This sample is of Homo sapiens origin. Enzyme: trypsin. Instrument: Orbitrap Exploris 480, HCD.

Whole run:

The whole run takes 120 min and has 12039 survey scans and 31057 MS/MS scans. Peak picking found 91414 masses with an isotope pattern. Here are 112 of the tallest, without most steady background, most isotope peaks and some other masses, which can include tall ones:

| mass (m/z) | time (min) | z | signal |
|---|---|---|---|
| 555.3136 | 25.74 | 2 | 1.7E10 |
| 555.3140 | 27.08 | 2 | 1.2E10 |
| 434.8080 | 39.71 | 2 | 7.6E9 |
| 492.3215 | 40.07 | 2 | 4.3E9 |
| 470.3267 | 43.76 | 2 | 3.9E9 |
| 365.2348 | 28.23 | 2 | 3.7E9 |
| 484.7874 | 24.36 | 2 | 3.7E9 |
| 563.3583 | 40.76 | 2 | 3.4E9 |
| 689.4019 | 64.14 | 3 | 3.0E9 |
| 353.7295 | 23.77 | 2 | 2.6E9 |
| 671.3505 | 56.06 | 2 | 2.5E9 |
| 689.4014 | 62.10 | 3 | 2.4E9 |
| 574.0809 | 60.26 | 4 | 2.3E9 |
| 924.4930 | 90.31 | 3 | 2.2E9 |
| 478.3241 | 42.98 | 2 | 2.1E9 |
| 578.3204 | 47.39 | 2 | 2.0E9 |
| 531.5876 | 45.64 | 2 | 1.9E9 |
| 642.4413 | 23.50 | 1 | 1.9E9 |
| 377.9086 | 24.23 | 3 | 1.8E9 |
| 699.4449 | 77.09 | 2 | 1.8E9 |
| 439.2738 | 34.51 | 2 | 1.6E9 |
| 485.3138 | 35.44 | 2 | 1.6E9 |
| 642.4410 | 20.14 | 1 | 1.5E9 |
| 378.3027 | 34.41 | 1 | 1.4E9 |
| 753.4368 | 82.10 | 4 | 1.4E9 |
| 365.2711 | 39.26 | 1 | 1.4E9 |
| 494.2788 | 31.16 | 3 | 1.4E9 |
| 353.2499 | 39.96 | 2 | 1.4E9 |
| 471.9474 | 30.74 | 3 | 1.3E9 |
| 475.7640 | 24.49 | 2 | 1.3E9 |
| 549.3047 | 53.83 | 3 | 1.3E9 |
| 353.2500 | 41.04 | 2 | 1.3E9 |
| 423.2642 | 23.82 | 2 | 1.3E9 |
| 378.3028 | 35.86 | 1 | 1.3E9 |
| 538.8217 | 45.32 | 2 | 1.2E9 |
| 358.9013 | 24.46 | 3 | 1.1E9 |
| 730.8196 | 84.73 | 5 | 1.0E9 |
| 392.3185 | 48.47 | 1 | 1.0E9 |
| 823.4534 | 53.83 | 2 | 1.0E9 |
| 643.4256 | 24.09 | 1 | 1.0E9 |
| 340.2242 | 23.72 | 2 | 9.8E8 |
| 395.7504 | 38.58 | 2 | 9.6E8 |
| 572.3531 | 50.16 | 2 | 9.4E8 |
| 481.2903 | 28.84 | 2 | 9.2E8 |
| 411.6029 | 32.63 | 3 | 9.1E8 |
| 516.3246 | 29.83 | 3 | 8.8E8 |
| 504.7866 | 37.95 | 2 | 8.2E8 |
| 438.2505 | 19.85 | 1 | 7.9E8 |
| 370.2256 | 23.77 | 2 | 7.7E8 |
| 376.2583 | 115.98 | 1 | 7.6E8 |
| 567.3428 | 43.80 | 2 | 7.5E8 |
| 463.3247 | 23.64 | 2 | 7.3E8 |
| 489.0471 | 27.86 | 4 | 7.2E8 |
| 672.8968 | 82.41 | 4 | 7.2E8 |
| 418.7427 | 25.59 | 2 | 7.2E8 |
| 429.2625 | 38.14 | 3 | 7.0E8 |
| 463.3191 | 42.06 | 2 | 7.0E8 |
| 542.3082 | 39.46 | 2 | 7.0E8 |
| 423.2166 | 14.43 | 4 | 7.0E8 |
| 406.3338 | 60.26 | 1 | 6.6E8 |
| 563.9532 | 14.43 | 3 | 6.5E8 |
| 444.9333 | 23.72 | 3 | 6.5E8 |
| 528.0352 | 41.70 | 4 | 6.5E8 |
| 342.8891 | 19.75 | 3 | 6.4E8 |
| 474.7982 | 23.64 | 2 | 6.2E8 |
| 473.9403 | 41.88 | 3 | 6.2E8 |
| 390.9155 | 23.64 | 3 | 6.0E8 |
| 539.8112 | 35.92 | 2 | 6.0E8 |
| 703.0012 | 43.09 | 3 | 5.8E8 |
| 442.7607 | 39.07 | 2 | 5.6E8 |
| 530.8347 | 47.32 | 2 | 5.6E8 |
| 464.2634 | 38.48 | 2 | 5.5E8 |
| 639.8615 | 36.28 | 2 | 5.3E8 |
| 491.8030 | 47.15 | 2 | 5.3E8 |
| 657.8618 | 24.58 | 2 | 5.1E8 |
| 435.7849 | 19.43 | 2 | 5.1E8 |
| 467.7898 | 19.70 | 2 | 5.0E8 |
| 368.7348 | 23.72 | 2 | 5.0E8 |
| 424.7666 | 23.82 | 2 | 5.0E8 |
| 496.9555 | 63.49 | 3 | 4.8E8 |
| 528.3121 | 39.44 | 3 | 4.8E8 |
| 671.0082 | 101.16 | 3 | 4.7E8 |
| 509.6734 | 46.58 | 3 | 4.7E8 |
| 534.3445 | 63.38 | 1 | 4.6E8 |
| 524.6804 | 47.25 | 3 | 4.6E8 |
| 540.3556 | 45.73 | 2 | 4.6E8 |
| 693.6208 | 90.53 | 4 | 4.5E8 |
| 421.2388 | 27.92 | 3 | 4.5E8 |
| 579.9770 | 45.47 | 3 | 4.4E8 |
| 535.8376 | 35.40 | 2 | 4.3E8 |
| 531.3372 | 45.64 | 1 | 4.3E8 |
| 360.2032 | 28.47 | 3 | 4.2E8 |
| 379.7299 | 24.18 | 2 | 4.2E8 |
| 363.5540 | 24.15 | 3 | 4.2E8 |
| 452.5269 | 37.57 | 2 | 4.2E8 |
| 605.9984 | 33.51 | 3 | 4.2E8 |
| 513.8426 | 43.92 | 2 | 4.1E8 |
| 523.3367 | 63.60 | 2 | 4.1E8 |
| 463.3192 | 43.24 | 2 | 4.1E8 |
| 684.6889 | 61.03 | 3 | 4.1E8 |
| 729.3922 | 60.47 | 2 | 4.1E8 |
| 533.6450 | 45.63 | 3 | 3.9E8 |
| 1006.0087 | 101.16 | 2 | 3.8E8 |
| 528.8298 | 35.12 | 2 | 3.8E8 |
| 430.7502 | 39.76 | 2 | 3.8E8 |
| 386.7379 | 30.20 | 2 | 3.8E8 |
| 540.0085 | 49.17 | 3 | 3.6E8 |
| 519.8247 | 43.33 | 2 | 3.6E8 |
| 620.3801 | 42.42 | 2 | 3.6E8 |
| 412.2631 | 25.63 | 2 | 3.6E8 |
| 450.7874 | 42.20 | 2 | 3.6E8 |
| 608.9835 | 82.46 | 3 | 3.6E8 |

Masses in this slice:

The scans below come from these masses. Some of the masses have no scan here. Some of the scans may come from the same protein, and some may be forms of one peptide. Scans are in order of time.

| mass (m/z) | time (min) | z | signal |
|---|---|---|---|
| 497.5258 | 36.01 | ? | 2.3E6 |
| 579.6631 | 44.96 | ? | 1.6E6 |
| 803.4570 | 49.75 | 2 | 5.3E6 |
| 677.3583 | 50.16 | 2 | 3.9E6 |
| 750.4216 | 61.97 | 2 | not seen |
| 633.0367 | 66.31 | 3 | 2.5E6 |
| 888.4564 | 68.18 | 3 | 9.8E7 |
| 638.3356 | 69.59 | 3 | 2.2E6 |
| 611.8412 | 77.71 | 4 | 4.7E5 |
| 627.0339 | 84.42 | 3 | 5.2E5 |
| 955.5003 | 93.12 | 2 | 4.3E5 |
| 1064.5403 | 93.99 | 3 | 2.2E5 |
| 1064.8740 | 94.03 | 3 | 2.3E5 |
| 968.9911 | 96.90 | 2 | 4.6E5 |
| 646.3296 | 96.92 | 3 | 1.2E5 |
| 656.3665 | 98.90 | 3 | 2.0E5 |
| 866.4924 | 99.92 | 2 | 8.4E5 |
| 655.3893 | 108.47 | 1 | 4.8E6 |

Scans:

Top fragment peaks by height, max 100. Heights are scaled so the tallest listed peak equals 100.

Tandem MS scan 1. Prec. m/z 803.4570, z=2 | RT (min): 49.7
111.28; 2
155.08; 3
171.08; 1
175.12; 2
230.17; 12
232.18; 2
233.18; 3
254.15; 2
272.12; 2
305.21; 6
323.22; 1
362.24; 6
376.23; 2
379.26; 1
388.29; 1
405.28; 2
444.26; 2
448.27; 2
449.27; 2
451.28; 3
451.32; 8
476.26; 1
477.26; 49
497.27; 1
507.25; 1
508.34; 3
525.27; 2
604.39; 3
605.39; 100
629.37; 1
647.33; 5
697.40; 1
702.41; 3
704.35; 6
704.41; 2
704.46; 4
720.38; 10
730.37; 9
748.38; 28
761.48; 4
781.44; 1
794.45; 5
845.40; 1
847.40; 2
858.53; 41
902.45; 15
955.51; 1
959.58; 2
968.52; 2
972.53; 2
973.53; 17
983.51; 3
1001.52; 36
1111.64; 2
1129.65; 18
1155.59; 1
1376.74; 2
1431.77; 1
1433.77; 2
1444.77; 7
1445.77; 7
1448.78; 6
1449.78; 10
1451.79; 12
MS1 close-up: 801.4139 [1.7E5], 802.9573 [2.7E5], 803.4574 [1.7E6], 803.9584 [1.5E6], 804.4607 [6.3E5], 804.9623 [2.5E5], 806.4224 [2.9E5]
Candidate: [+304.2071]-GDP[+15.9949]GTPGVPGK[+304.2071] [75%] or something unlisted [25%]
Source protein: Collagen alpha-1(IV) chain (COL4A1, P02462), if the peptide is right
Ion assignments: y3 at 605.39, b2 at 477.26, y6 at 858.53, b8 at 1001.52, b5 at 748.38, y9 at 1129.65, a8 at 973.53, b7 at 902.45, a5 at 720.38, b5-H2O at 730.37, y1 at 451.32, b1 at 362.24, intact tag at 305.21, b4 at 647.33, precursor-H2O++ at 794.45, y5 at 761.48, y4 at 704.46, b8-H2O at 983.51, int. PG at 155.08, y2 at 508.34, y7 at 959.58, a2 at 449.27, int. P[+15.9949]GTPGV at 525.27, int. PGV at 254.15, y9-H2O at 1111.64, int. P[+15.9949]GT at 272.12, int. P[+15.9949]G at 171.08, b10 at 1155.59

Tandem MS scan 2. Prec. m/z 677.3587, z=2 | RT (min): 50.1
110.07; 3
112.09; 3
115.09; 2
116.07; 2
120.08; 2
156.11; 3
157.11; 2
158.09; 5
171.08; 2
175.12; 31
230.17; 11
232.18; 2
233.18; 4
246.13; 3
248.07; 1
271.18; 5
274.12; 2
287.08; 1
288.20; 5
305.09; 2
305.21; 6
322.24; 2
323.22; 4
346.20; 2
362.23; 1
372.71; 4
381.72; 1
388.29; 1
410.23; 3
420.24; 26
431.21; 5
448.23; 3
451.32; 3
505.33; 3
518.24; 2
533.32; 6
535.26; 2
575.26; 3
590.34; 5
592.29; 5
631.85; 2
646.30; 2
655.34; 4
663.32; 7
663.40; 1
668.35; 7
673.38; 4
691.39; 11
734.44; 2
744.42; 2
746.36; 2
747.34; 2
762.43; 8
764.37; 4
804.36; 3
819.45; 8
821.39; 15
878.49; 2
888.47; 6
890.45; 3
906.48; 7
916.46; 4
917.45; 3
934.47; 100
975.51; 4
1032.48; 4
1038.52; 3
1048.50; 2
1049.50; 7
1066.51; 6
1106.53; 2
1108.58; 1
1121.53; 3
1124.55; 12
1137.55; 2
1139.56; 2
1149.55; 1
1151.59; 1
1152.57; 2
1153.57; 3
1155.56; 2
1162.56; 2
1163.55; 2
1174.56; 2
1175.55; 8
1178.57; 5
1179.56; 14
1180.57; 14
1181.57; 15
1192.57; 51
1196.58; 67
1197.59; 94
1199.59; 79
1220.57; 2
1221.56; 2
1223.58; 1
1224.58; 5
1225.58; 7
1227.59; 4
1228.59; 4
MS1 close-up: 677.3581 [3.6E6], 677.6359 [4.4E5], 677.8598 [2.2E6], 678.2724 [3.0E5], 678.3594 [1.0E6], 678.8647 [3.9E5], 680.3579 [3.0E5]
Candidate: [+304.2071]-DLGTAGSC[+57.0215]LR [99%]
Source protein: Collagen alpha-1(IV) chain (COL4A1, P02462) (or a close relative)
Ion assignments: y9 at 934.47, y1 at 175.12, b1 at 420.24, y8 at 821.39, b4 at 691.39, b6 at 819.45, b5 at 762.43, b7 at 906.48, precursor-H2O++ at 668.35, y6 at 663.32, b2 at 533.32, b8 at 1066.51, intact tag at 305.21, b7-H2O at 888.47, y5 at 592.29, y2 at 288.20, y1-NH3 at 158.09, y3-NH3 at 431.21, y2-NH3 at 271.18, b3 at 590.34, y7 at 764.37, y9-H2O at 916.46, b4-H2O at 673.38, Imm-R-NH3 at 112.09, y9-NH3 at 917.45, y8-NH3 at 804.36, y5-NH3 at 575.26, a8 at 1038.52, y3 at 448.23, a2 at 505.33, b8-H2O at 1048.50, a7 at 878.49, y6-NH3 at 646.30, y4 at 535.26, y7-NH3 at 747.34, a5 at 734.44, y7-H2O at 746.36, y1-H2O at 157.11, int. GSC[+57.0215] at 305.09, y4-NH3 at 518.24, b5-H2O at 744.42, int. GSC[+57.0215]-H2O at 287.08, a4 at 663.40

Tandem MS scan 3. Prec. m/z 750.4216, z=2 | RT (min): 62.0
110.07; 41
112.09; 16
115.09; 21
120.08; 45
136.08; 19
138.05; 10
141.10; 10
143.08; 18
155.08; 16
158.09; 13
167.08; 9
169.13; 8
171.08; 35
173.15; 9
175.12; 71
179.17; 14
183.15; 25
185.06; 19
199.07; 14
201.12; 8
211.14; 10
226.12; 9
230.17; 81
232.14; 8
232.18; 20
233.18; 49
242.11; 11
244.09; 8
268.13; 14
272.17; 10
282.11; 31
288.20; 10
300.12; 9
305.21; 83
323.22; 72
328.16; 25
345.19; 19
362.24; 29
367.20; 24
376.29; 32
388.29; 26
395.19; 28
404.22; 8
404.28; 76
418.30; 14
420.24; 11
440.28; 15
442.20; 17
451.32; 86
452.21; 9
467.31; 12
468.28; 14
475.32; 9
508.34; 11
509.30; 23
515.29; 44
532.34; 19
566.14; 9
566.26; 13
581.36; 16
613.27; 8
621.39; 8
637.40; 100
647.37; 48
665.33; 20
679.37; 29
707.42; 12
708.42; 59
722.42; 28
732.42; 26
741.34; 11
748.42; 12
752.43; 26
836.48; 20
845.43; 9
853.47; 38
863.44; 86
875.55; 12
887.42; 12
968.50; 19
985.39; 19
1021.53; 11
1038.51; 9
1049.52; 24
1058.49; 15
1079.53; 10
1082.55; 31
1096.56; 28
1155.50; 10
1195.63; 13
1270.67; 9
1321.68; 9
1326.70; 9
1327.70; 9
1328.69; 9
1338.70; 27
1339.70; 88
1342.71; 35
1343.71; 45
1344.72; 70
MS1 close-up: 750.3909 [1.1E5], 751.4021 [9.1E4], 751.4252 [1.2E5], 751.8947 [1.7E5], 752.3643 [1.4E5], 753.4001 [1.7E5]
Candidate: [+304.2071]-VQDTDWK[+304.2071] [99%]
Source protein: F-box only protein 7 (FBXO7, Q9Y3I1)
Ion assignments: y2 at 637.40, b5 at 863.44, y1 at 451.32, intact tag at 305.21, b1 at 404.28, b3 at 647.37, y4 at 853.47, a1 at 376.29, y6 at 1096.56, y3 at 752.43, b6 at 1049.52, y5 at 968.50, b2 at 532.34, b4 at 748.42, a6 at 1021.53, y6-NH3 at 1079.53, b5-H2O at 845.43

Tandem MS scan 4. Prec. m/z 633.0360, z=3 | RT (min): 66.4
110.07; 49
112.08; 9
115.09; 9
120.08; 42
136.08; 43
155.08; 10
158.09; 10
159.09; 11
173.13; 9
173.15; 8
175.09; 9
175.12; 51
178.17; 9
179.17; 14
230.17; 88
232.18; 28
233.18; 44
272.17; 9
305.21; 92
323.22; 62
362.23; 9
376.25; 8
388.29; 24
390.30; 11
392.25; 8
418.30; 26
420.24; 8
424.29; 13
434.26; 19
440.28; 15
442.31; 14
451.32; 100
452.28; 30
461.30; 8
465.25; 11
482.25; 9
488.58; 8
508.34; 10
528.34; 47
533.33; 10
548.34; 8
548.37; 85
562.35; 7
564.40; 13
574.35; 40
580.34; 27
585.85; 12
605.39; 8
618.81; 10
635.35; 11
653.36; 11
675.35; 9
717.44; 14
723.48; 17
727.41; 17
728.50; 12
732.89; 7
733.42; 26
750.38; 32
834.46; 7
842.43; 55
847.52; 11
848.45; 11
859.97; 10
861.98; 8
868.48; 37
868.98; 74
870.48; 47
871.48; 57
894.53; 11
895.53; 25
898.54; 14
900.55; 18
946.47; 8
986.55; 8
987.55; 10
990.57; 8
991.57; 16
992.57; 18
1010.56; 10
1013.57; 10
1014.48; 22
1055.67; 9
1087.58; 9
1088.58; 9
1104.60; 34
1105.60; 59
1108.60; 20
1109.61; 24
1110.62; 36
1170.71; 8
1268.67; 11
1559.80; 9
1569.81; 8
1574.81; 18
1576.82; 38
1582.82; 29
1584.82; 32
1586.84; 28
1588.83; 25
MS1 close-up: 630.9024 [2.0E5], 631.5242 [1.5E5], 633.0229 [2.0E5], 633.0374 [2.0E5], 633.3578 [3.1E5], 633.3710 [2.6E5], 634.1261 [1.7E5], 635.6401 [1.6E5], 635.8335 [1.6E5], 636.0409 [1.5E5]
Candidate: [+304.2071]-FQFDGDK[+304.2071]K[+304.2071] [99%]
Source protein: 6-phosphogluconate dehydrogenase, decarboxylating (PGD, P52209)
Ion assignments: y1 at 451.32, intact tag at 305.21, b4 at 842.43, y4++ at 528.34, Imm-F at 120.08, b1 at 452.28, b2 at 580.34, b6 at 1014.48, b3 at 727.41, y2++ at 442.31, a1 at 424.29, y5++ at 585.85, y4 at 1055.67

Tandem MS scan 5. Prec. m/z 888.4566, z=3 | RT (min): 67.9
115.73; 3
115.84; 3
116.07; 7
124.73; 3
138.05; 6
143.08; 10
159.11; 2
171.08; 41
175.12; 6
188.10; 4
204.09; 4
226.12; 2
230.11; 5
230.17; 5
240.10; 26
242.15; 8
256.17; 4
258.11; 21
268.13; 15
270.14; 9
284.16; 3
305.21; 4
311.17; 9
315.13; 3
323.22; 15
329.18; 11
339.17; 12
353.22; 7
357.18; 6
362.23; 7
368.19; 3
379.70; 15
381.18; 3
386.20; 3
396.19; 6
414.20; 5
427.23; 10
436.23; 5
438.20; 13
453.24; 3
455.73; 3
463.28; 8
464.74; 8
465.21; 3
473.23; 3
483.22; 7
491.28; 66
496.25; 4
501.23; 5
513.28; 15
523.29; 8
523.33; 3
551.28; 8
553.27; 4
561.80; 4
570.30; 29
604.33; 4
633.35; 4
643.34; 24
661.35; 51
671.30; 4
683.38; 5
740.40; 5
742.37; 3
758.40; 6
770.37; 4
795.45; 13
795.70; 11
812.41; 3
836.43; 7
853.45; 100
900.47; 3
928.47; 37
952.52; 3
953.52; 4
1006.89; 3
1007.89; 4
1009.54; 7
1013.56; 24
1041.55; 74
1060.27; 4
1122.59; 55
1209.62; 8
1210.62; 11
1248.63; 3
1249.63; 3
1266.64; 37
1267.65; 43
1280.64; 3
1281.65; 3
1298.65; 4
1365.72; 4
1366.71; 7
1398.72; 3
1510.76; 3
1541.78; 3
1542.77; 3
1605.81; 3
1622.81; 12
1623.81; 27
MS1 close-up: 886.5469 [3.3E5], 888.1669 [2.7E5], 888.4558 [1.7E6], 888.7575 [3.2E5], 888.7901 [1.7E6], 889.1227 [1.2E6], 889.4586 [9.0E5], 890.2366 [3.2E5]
Candidate: [+304.2071]-GEP[+15.9949]GPP[+15.9949]GLP[+15.9949]GSVGSP[+15.9949]GVP[+15.9949]GIGPP[+15.9949]GAR [70%] or something unlisted [30%]
Source protein: Collagen alpha-1(IV) chain (COL4A1, P02462), if the peptide is right
Ion assignments: y9 at 853.45, b8 at 1041.55, b2 at 491.28, y12 at 1122.59, b4 at 661.35, y14 M+1 at 1267.65, int. P[+15.9949]G at 171.08, b7 at 928.47, y14 at 1266.64, y6 at 570.30, int. P[+15.9949]GS-H2O at 240.10, b4-H2O at 643.34, a8 at 1013.56, int. P[+15.9949]GS at 258.11, int. P[+15.9949]GP at 268.13, y5 at 513.28, int. P[+15.9949]GPP[+15.9949]G at 438.20, int. PP[+15.9949]GA at 339.17, y18 at 1622.81, y13 M+1 at 1210.62, y9++ at 427.23, int. P[+15.9949]G-CO at 143.08, int. P[+15.9949]GV at 270.14, y13 at 1209.62, a2 at 463.28, int. P[+15.9949]GPP[+15.9949]GL at 551.28, y9-NH3 at 836.43, b1 at 362.23, y11 at 1009.54, y1 at 175.12, b5 at 758.40, int. P[+15.9949]GSV at 357.18, y7 at 683.38, int. P[+15.9949]GSVGS at 501.23, int. P[+15.9949]GSVG at 414.20, y8 at 740.40, y5-NH3 at 496.25, intact tag at 305.21, a4 at 633.35, y15 at 1365.72, y6-NH3 at 553.27, b11 at 1298.65, y12++ at 561.80, b3 at 604.33, int. P[+15.9949]GPP[+15.9949] at 381.18, y14-H2O M+1 at 1249.63, b11-H2O M+1 at 1281.65, y10 at 952.52, int. P[+15.9949]GL at 284.16, b14 M+1 at 1542.77, a7 at 900.47, int. GSP[+15.9949]G at 315.13, b14 at 1541.78, y14-H2O at 1248.63, b11-H2O at 1280.64

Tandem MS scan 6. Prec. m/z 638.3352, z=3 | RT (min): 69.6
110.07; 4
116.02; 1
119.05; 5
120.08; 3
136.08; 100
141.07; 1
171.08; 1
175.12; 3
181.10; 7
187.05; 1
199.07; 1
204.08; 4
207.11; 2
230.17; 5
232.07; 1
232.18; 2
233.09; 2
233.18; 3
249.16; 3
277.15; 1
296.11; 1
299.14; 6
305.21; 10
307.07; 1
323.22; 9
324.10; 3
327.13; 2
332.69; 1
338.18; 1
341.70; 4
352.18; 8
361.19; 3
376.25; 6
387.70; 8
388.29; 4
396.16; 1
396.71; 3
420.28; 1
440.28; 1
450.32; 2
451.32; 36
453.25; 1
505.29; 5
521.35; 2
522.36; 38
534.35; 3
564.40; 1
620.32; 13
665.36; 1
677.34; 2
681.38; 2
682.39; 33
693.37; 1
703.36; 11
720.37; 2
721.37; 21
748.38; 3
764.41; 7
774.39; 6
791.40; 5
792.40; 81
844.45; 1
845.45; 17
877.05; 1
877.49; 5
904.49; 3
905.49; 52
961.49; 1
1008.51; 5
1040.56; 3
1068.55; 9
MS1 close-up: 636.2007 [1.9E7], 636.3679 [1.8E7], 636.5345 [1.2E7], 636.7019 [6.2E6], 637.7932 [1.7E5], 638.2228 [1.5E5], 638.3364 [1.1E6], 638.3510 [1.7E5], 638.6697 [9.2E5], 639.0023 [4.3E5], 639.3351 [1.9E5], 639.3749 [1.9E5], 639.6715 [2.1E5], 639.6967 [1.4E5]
Candidate: [+304.2071]-AEDTALYYC[+57.0215]AK[+304.2071] [99%]
Source protein: Immunoglobulin heavy variable 3-43D (IGHV3-43D, P0DP04) (or a close relative)
Ion assignments: Imm-Y at 136.08, b5 at 792.40, b6 at 905.49, y2 at 522.36, y1 at 451.32, y3 at 682.39, b4 at 721.37, y4 at 845.45, b3 at 620.32, b4-H2O at 703.36, intact tag at 305.21, b7 at 1068.55, a5 at 764.41, int. YY-CO at 299.14, b5-H2O at 774.39, b1 at 376.25, a6 at 877.49, y5 at 1008.51, b2 at 505.29, y3++ at 341.70, int. C[+57.0215]A-CO at 204.08, a7 at 1040.56, int. YC[+57.0215] at 324.10, int. LY-CO at 249.16, int. YY at 327.13, int. C[+57.0215]A at 232.07, int. LY at 277.15, a4 at 693.37, int. YC[+57.0215]-CO at 296.11, y3-NH3 at 665.36

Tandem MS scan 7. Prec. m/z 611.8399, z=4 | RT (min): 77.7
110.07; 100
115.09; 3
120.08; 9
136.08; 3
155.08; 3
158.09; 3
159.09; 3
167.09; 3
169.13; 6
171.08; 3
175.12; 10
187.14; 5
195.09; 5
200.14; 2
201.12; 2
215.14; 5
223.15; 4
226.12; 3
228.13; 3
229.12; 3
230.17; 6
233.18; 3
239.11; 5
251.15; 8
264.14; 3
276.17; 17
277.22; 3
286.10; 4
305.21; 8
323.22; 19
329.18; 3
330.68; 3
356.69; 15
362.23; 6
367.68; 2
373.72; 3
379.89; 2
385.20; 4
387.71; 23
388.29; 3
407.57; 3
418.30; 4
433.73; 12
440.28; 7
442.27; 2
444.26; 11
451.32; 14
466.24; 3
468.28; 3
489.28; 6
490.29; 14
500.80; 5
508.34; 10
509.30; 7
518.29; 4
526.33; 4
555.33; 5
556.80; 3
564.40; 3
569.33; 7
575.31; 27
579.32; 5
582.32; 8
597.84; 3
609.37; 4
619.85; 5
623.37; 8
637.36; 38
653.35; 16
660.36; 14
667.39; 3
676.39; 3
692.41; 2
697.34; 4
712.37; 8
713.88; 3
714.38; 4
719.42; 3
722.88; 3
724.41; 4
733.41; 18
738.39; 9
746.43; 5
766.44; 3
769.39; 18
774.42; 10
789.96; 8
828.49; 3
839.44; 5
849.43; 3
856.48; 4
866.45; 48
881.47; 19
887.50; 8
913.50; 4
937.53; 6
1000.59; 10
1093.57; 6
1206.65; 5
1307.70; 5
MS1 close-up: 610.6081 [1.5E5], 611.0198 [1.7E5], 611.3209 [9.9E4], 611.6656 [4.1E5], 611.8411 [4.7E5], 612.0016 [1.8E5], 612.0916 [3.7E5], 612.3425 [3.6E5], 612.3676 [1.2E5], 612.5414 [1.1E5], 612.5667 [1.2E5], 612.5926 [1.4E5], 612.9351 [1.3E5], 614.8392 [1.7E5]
Candidate: [+304.2071]-GFQHLLHTLNLPGHGLETR [99%]
Source protein: Kallistatin (SERPINA4, P29622)
Ion assignments: Imm-H at 110.07, y8 at 866.45, b3 at 637.36, y5 at 575.31, b4++ at 387.71, y7 at 769.39, b10++ at 733.41, y2 at 276.17, y6++ at 356.69, y8++ at 433.73, b5++ at 444.26, y1 at 175.12, b6 at 1000.59, b4 at 774.42, Imm-F at 120.08, y6 at 712.37, b11++ at 789.96, int. HL at 251.15, b5 at 887.50, intact tag at 305.21, b2 at 509.30, b7++ at 569.33, b10+++ at 489.28, b1 at 362.23, y10 at 1093.57, b6++ at 500.80, y11 at 1206.65, int. HT at 239.11, y12 at 1307.70, int. GH at 195.09, int. TL at 215.14, b8++ at 619.85, int. TL-CO at 187.14, a4 at 746.43, a3 at 609.37, int. HL-CO at 223.15, b10-H2O++ at 724.41, y4 at 518.29, y13-NH3++ at 714.38, y7++ at 385.20, int. PG at 155.08, b9-H2O++ at 667.39, int. HTLN at 466.24, int. TLN at 329.18, y8-NH3 at 849.43, int. LN at 228.13, b9++ at 676.39, y13-H2O++ at 713.88, y13++ at 722.88, y1-NH3 at 158.09, int. GH-CO at 167.09, b7+++ at 379.89, int. LN-CO at 200.14, int. TLNL at 442.27

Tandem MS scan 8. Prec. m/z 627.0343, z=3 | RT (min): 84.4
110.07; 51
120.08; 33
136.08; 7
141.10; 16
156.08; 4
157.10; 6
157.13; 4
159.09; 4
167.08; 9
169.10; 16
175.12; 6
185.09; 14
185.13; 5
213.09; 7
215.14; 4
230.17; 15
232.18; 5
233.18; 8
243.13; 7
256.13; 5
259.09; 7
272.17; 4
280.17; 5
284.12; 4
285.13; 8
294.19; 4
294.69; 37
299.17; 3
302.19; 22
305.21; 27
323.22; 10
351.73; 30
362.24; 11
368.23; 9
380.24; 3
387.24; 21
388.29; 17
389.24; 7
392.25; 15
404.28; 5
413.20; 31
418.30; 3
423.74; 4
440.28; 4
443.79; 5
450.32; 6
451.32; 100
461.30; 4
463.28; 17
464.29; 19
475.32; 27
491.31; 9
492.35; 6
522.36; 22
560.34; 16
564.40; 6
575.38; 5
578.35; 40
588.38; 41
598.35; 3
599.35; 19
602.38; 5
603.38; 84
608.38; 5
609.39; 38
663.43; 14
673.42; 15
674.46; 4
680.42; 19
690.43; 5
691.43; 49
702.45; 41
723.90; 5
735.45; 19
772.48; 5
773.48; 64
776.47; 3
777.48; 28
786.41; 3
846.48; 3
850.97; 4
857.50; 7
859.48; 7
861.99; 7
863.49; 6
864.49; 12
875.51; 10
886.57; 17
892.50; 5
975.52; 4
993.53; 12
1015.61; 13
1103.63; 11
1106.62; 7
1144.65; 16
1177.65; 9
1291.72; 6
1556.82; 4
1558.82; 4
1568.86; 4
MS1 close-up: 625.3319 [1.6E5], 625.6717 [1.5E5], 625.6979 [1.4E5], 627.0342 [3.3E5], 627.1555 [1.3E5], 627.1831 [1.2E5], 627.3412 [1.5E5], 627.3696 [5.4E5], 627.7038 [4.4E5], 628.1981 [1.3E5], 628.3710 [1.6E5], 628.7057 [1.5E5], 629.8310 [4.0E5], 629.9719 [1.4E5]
Candidate: [+304.2071]-GLQVALEEFHK[+304.2071] [99%]
Source protein: Retinoic acid receptor responder protein 2 (RARRES2, Q99969)
Ion assignments: y1 at 451.32, b3 at 603.38, b5 at 773.48, Imm-H at 110.07, b4 at 702.45, y2 at 588.38, y2++ at 294.69, Imm-F at 120.08, intact tag at 305.21, b2 at 475.32, y3 at 735.45, b6 at 886.57, b8 at 1144.65, b7 at 1015.61, y4 at 864.49, y5 at 993.53, b1 at 362.24, y7 at 1177.65, y3++ at 368.23, int. FH at 285.13, y6 at 1106.62, int. LE at 243.13, int. EE at 259.09, b9 at 1291.72, a3 at 575.38, int. AL at 185.13, a4 at 674.46, int. LE-CO at 215.14, y5-H2O at 975.52, y4-H2O++ at 423.74, int. AL-CO at 157.13, int. QVA at 299.17, y4-H2O at 846.48

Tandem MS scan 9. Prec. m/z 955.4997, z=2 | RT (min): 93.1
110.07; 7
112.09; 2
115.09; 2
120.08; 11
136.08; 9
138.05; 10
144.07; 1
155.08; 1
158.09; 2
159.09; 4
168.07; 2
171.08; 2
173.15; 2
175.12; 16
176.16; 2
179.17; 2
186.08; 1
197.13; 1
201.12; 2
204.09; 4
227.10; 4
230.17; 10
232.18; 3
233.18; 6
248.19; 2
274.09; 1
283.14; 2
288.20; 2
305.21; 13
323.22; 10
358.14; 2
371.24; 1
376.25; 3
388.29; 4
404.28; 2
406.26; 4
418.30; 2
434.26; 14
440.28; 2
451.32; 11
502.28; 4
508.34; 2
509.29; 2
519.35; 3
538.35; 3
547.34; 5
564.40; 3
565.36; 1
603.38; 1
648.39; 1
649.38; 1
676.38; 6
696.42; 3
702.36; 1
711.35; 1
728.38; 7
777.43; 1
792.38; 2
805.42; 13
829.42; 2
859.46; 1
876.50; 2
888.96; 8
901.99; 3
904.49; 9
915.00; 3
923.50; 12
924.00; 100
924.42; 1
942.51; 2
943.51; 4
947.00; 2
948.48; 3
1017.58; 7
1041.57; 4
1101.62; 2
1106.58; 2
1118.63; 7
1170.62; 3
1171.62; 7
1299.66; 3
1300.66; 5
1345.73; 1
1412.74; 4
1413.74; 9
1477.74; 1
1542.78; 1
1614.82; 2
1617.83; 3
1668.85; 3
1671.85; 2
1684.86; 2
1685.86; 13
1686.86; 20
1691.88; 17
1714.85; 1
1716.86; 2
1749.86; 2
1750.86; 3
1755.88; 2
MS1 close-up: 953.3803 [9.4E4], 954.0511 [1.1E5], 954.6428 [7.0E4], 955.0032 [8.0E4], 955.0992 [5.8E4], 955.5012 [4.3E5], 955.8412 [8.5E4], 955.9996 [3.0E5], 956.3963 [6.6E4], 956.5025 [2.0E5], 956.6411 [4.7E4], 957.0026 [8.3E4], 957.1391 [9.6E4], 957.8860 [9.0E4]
Candidate: [+304.2071]-EIEEVLTPEM[+15.9949]LMR [65%] or [+304.2071]-EIEEVLTPEMLM[+15.9949]R [35%]
Source protein: Kallistatin (SERPINA4, P29622)
Ion assignments for the first candidate: y1 at 175.12, b1 at 434.26, intact tag at 305.21, b4 at 805.42, precursor-CH4SO++ at 923.50, b5 at 904.49, b7 at 1118.63, b6 at 1017.58, y6-CH4SO at 728.38, b3 at 676.38, b2 at 547.34, y4-CH4SO at 502.28, y12-CH4SO at 1412.74, a1 at 406.26, y9-CH4SO at 1041.57, y10-CH4SO at 1170.62, a2 at 519.35, y11-CH4SO at 1299.66, y1-NH3 at 158.09, y7-CH4SO at 829.42, y8-CH4SO at 942.51, a5 at 876.50, Imm-R-NH3 at 112.09, y6 at 792.38, a3 at 648.39, a4 at 777.43

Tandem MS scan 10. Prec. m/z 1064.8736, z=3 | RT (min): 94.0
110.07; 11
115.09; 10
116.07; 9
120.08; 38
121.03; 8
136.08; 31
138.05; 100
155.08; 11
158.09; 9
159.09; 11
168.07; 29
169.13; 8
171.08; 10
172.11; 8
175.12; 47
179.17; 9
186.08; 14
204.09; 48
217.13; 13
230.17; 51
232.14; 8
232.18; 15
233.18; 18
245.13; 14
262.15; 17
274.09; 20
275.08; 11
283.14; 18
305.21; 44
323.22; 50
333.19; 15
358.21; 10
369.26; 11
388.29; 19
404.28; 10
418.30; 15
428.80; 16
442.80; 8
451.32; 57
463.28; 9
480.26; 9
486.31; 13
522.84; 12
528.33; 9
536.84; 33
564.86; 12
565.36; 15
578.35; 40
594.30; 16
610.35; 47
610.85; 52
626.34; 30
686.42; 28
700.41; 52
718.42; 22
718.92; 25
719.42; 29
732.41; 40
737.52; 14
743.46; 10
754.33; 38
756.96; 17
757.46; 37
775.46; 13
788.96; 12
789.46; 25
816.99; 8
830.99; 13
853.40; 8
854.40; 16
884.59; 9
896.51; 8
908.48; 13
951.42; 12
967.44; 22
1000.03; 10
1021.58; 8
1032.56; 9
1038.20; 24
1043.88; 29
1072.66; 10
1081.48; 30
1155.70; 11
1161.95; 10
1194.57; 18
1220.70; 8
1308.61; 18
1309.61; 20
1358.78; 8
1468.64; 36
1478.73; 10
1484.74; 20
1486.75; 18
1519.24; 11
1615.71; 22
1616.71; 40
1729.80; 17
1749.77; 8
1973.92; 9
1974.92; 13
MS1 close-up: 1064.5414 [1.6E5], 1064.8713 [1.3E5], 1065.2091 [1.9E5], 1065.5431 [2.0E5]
Candidate: [+304.2071]-K[+304.2071]FSTM[+15.9949]PFLFC[+57.0215]NINNVC[+57.0215]NFASR as its M+1 isotope [99%]
Source protein: Collagen alpha-1(IV) chain (COL4A1, P02462)
Ion assignments: b5++ M+1 at 610.85, b5++ at 610.35, y1 at 175.12, intact tag at 305.21, b7++ at 732.41, y13 M+1 at 1616.71, y6 at 754.33, Imm-F at 120.08, y12 at 1468.64, b4++ at 536.84, y9 at 1081.48, b8++ M+1 at 789.46, y13 at 1615.71, y8 at 967.44, y11 M+1 at 1309.61, y11 at 1308.61, y10 at 1194.57, y2 at 262.15, y5 at 594.30, y7 M+1 at 854.40, y3 at 333.19, b1 at 737.52, b3++ at 486.31, b8++ at 788.96, b5-CH4SO at 1155.70, b1++ at 369.26, int. PFL at 358.21, b4 at 1072.66, y1-NH3 at 158.09, b2 at 884.59, y4 at 480.26, b2++ at 442.80, y7 at 853.40

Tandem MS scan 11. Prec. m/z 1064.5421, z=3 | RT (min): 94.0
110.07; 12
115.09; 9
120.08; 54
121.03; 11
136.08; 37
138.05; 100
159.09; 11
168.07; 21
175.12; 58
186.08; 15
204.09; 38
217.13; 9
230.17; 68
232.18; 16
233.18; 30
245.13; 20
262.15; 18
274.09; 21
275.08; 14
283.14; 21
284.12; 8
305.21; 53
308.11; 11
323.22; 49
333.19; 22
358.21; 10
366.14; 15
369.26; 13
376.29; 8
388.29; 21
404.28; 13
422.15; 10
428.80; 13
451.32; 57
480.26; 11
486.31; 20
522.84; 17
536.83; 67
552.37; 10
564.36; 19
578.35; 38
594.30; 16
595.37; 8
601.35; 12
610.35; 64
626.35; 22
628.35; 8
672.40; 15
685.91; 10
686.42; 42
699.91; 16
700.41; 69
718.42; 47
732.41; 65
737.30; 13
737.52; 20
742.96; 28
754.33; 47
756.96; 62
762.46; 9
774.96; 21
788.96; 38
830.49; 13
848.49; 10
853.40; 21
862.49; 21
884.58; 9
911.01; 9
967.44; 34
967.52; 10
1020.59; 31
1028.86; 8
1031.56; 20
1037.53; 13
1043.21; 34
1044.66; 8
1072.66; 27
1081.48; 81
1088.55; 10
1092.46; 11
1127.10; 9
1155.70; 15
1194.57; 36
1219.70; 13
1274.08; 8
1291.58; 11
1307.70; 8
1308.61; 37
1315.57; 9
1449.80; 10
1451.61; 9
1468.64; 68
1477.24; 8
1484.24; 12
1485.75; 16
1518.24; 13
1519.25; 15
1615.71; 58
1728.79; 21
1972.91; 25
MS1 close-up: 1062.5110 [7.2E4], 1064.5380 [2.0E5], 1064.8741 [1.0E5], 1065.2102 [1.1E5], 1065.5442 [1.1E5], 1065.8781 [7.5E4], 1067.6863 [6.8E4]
Candidate: [+304.2071]-K[+304.2071]FSTM[+15.9949]PFLFC[+57.0215]NINNVC[+57.0215]NFASR [99%]
Source protein: Collagen alpha-1(IV) chain (COL4A1, P02462)
Ion assignments: y9 at 1081.48, y12 at 1468.64, b4++ at 536.83, b7++ at 732.41, b5++ at 610.35, y13 at 1615.71, y1 at 175.12, Imm-F at 120.08, intact tag at 305.21, y6 at 754.33, b8++ at 788.96, y11 at 1308.61, y10 at 1194.57, precursor-CH4SO+++ at 1043.21, y8 at 967.44, b4 at 1072.66, y16 at 1972.91, y3 at 333.19, y14 at 1728.79, y7 at 853.40, b9++ at 862.49, b1 at 737.52, int. PF at 245.13, b3++ at 486.31, y2 at 262.15, y5 at 594.30, b5-CH4SO at 1155.70, int. C[+57.0215]N at 275.08, y6-NH3 at 737.30, b1++ at 369.26, b5 at 1219.70, b5-H2O++ at 601.35, y11-NH3 at 1291.58, y4 at 480.26, int. FC[+57.0215] at 308.11, int. FC[+57.0215]N at 422.15, int. PFL at 358.21, int. PF-CO at 217.13, b2 at 884.58, y12-NH3 at 1451.61, a4 at 1044.66

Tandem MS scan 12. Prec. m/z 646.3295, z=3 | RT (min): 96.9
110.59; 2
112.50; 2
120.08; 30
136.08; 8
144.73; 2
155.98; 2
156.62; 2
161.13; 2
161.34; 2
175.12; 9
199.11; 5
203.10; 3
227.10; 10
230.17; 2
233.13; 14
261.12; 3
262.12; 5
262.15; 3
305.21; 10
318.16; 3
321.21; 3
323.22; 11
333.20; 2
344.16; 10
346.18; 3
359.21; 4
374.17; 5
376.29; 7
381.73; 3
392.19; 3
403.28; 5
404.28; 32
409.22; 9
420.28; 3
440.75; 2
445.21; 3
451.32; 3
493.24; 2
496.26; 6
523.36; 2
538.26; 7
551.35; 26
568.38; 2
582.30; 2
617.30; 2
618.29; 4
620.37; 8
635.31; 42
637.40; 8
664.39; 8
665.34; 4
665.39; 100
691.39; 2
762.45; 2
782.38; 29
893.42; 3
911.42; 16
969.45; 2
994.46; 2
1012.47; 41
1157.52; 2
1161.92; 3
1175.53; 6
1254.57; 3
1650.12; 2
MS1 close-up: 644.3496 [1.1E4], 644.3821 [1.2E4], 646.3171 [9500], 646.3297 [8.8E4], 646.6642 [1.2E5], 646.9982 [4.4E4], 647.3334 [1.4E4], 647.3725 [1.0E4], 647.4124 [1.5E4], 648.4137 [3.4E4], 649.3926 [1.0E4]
Candidate: [+304.2071]-VFNPYTEFPEFSR [99%]
Source protein: EF-hand domain-containing protein D1 (EFHD1, Q9BUP0)
Ion assignments: b3 at 665.39, y5 at 635.31, y8 at 1012.47, b1 at 404.28, Imm-F at 120.08, y6 at 782.38, b2 at 551.35, y7 at 911.42, int. PE at 227.10, intact tag at 305.21, y1 at 175.12, y3 at 409.22, a3 at 637.40, Imm-Y at 136.08, a1 at 376.29, y4 at 538.26, y9 at 1175.53, int. FN at 262.12, int. PE-CO at 199.11, int. EFP at 374.17, y5-NH3 at 618.29, y7-H2O at 893.42, y10-H2O at 1254.57, y4-NH3++ at 261.12, y5++ at 318.16, y3-NH3 at 392.19, y2 at 262.15, y5-H2O at 617.30, a2 at 523.36, y9-H2O at 1157.52, y8-H2O at 994.46, b4 at 762.45

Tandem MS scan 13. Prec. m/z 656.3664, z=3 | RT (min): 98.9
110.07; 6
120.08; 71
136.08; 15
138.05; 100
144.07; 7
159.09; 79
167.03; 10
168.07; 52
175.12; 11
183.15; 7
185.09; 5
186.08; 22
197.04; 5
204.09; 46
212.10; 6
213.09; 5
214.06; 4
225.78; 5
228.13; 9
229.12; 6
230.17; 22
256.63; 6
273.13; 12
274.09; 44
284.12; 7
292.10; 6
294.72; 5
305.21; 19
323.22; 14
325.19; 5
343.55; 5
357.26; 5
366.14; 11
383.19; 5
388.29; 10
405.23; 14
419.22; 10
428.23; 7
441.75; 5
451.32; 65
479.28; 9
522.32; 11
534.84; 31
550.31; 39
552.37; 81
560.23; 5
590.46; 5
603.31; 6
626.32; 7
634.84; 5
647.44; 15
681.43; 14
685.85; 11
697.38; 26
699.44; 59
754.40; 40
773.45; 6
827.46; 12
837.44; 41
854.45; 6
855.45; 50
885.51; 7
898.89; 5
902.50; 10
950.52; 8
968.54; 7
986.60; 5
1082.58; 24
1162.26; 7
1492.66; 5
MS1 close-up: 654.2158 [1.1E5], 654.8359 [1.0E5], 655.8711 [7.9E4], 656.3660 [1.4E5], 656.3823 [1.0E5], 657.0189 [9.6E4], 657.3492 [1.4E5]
Candidate: [+304.2071]-SSAFGTLNWFTK[+304.2071] [99%]
Source protein: Anoctamin-6 (ANO6, Q4KMQ2)
Ion assignments: y2 at 552.37, Imm-W at 159.09, Imm-F at 120.08, y1 at 451.32, y3 at 699.44, b6 at 855.45, b6-H2O at 837.44, b5 at 754.40, b3 at 550.31, b4 at 697.38, b8 at 1082.58, intact tag at 305.21, y3-H2O at 681.43, a6 at 827.46, a3 at 522.32, int. LN at 228.13, b2 at 479.28, b7-H2O at 950.52, y4 at 885.51, b7 at 968.54

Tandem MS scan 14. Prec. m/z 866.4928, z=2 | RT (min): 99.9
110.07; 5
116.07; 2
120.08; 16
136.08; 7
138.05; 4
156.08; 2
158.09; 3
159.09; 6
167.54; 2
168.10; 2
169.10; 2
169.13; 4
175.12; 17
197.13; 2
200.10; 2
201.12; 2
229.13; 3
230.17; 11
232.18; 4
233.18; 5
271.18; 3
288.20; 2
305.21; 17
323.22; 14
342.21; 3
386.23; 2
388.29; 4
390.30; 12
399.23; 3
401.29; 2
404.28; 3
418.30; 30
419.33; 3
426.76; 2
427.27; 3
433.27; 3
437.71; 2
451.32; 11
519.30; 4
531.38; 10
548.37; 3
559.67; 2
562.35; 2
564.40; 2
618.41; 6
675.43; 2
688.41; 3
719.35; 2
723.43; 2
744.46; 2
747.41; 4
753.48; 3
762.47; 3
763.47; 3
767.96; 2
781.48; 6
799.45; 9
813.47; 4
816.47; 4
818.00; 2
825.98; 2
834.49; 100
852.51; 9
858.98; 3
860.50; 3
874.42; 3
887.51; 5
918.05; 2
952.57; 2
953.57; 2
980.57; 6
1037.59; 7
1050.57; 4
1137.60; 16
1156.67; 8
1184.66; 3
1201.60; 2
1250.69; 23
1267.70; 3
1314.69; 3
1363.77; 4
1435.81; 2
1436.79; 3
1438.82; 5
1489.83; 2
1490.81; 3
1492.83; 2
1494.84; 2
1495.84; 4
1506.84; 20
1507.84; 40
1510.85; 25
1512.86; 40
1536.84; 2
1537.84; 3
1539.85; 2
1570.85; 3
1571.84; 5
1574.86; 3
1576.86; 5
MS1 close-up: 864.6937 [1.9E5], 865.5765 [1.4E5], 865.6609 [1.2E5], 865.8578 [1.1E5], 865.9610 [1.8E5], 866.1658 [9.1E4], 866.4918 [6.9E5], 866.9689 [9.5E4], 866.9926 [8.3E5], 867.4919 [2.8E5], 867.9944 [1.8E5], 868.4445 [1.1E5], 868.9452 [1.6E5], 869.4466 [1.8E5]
Candidate: [+304.2071]-IISYAQGFM[+15.9949]LLR [99%]
Source protein: 6-phosphogluconate dehydrogenase, decarboxylating (PGD, P52209)
Ion assignments: precursor-CH4SO++ at 834.49, b1 at 418.30, y11-CH4SO at 1250.69, y1 at 175.12, intact tag at 305.21, Imm-F at 120.08, y10-CH4SO at 1137.60, a1 at 390.30, b2 at 531.38, b5 at 852.51, a8 at 1156.67, Imm-Y at 136.08, b7 at 1037.59, b4 at 781.48, b3 at 618.41, b6 at 980.57, y8-CH4SO at 887.51, y9-CH4SO at 1050.57, y7-CH4SO at 816.47, y11 at 1314.69, y1-NH3 at 158.09, y2-NH3 at 271.18, b8 at 1184.66, y6-CH4SO at 688.41, b4-H2O at 763.47, b9-CH4SO at 1267.70, a4 at 753.48, y3 at 401.29, y10 at 1201.60, y2 at 288.20, b11-H2O at 1539.85, a6 at 952.57

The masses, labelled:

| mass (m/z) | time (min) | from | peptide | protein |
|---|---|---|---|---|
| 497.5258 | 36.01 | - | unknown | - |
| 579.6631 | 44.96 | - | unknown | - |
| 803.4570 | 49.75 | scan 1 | [+304.2071]-GDP[+15.9949]GTPGVPGK[+304.2071] (uncertain) | COL4A1, if the peptide is right |
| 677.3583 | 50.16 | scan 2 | [+304.2071]-DLGTAGSC[+57.0215]LR | COL4A1 (or a close relative) |
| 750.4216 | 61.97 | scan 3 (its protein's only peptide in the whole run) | [+304.2071]-VQDTDWK[+304.2071] | FBXO7 (rests on one peptide) |
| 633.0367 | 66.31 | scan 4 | [+304.2071]-FQFDGDK[+304.2071]K[+304.2071] | PGD |
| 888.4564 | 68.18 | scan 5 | [+304.2071]-GEP[+15.9949]GPP[+15.9949]GLP[+15.9949]GSVGSP[+15.9949]GVP[+15.9949]GIGPP[+15.9949]GAR (uncertain) | COL4A1, if the peptide is right |
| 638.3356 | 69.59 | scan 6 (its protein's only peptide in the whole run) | [+304.2071]-AEDTALYYC[+57.0215]AK[+304.2071] | IGHV3-43D (or a close relative) (rests on one peptide) |
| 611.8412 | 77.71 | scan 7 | [+304.2071]-GFQHLLHTLNLPGHGLETR | SERPINA4 |
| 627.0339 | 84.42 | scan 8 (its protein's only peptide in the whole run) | [+304.2071]-GLQVALEEFHK[+304.2071] | RARRES2 (rests on one peptide) |
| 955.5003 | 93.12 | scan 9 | [+304.2071]-EIEEVLTPEM[+15.9949]LMR (site uncertain) | SERPINA4 |
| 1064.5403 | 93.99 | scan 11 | [+304.2071]-K[+304.2071]FSTM[+15.9949]PFLFC[+57.0215]NINNVC[+57.0215]NFASR | COL4A1 |
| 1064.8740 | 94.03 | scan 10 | [+304.2071]-K[+304.2071]FSTM[+15.9949]PFLFC[+57.0215]NINNVC[+57.0215]NFASR as its M+1 isotope | COL4A1 |
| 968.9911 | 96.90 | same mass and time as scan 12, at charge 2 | [+304.2071]-VFNPYTEFPEFSR | EFHD1 |
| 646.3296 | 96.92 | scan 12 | [+304.2071]-VFNPYTEFPEFSR | EFHD1 |
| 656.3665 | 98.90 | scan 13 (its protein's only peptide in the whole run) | [+304.2071]-SSAFGTLNWFTK[+304.2071] | ANO6 (rests on one peptide) |
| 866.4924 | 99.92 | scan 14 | [+304.2071]-IISYAQGFM[+15.9949]LLR | PGD |
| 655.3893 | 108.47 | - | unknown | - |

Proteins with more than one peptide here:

- Scans 2, 10 and 11: 2 peptides of Collagen alpha-1(IV) chain (COL4A1, P02462). These scans cover residues 1486-1516 of its 1669 residues. 1 of the peptides could also come from a close relative. Scans 1 and 5 may belong here too.
- Scans 4 and 14: 2 peptides of 6-phosphogluconate dehydrogenase, decarboxylating (PGD, P52209). These scans cover residues 310-317 and 332-343 of its 483 residues.
- Scans 7 and 9: 2 peptides of Kallistatin (SERPINA4, P29622). These scans cover residues 120-138 and 288-300 of its 427 residues.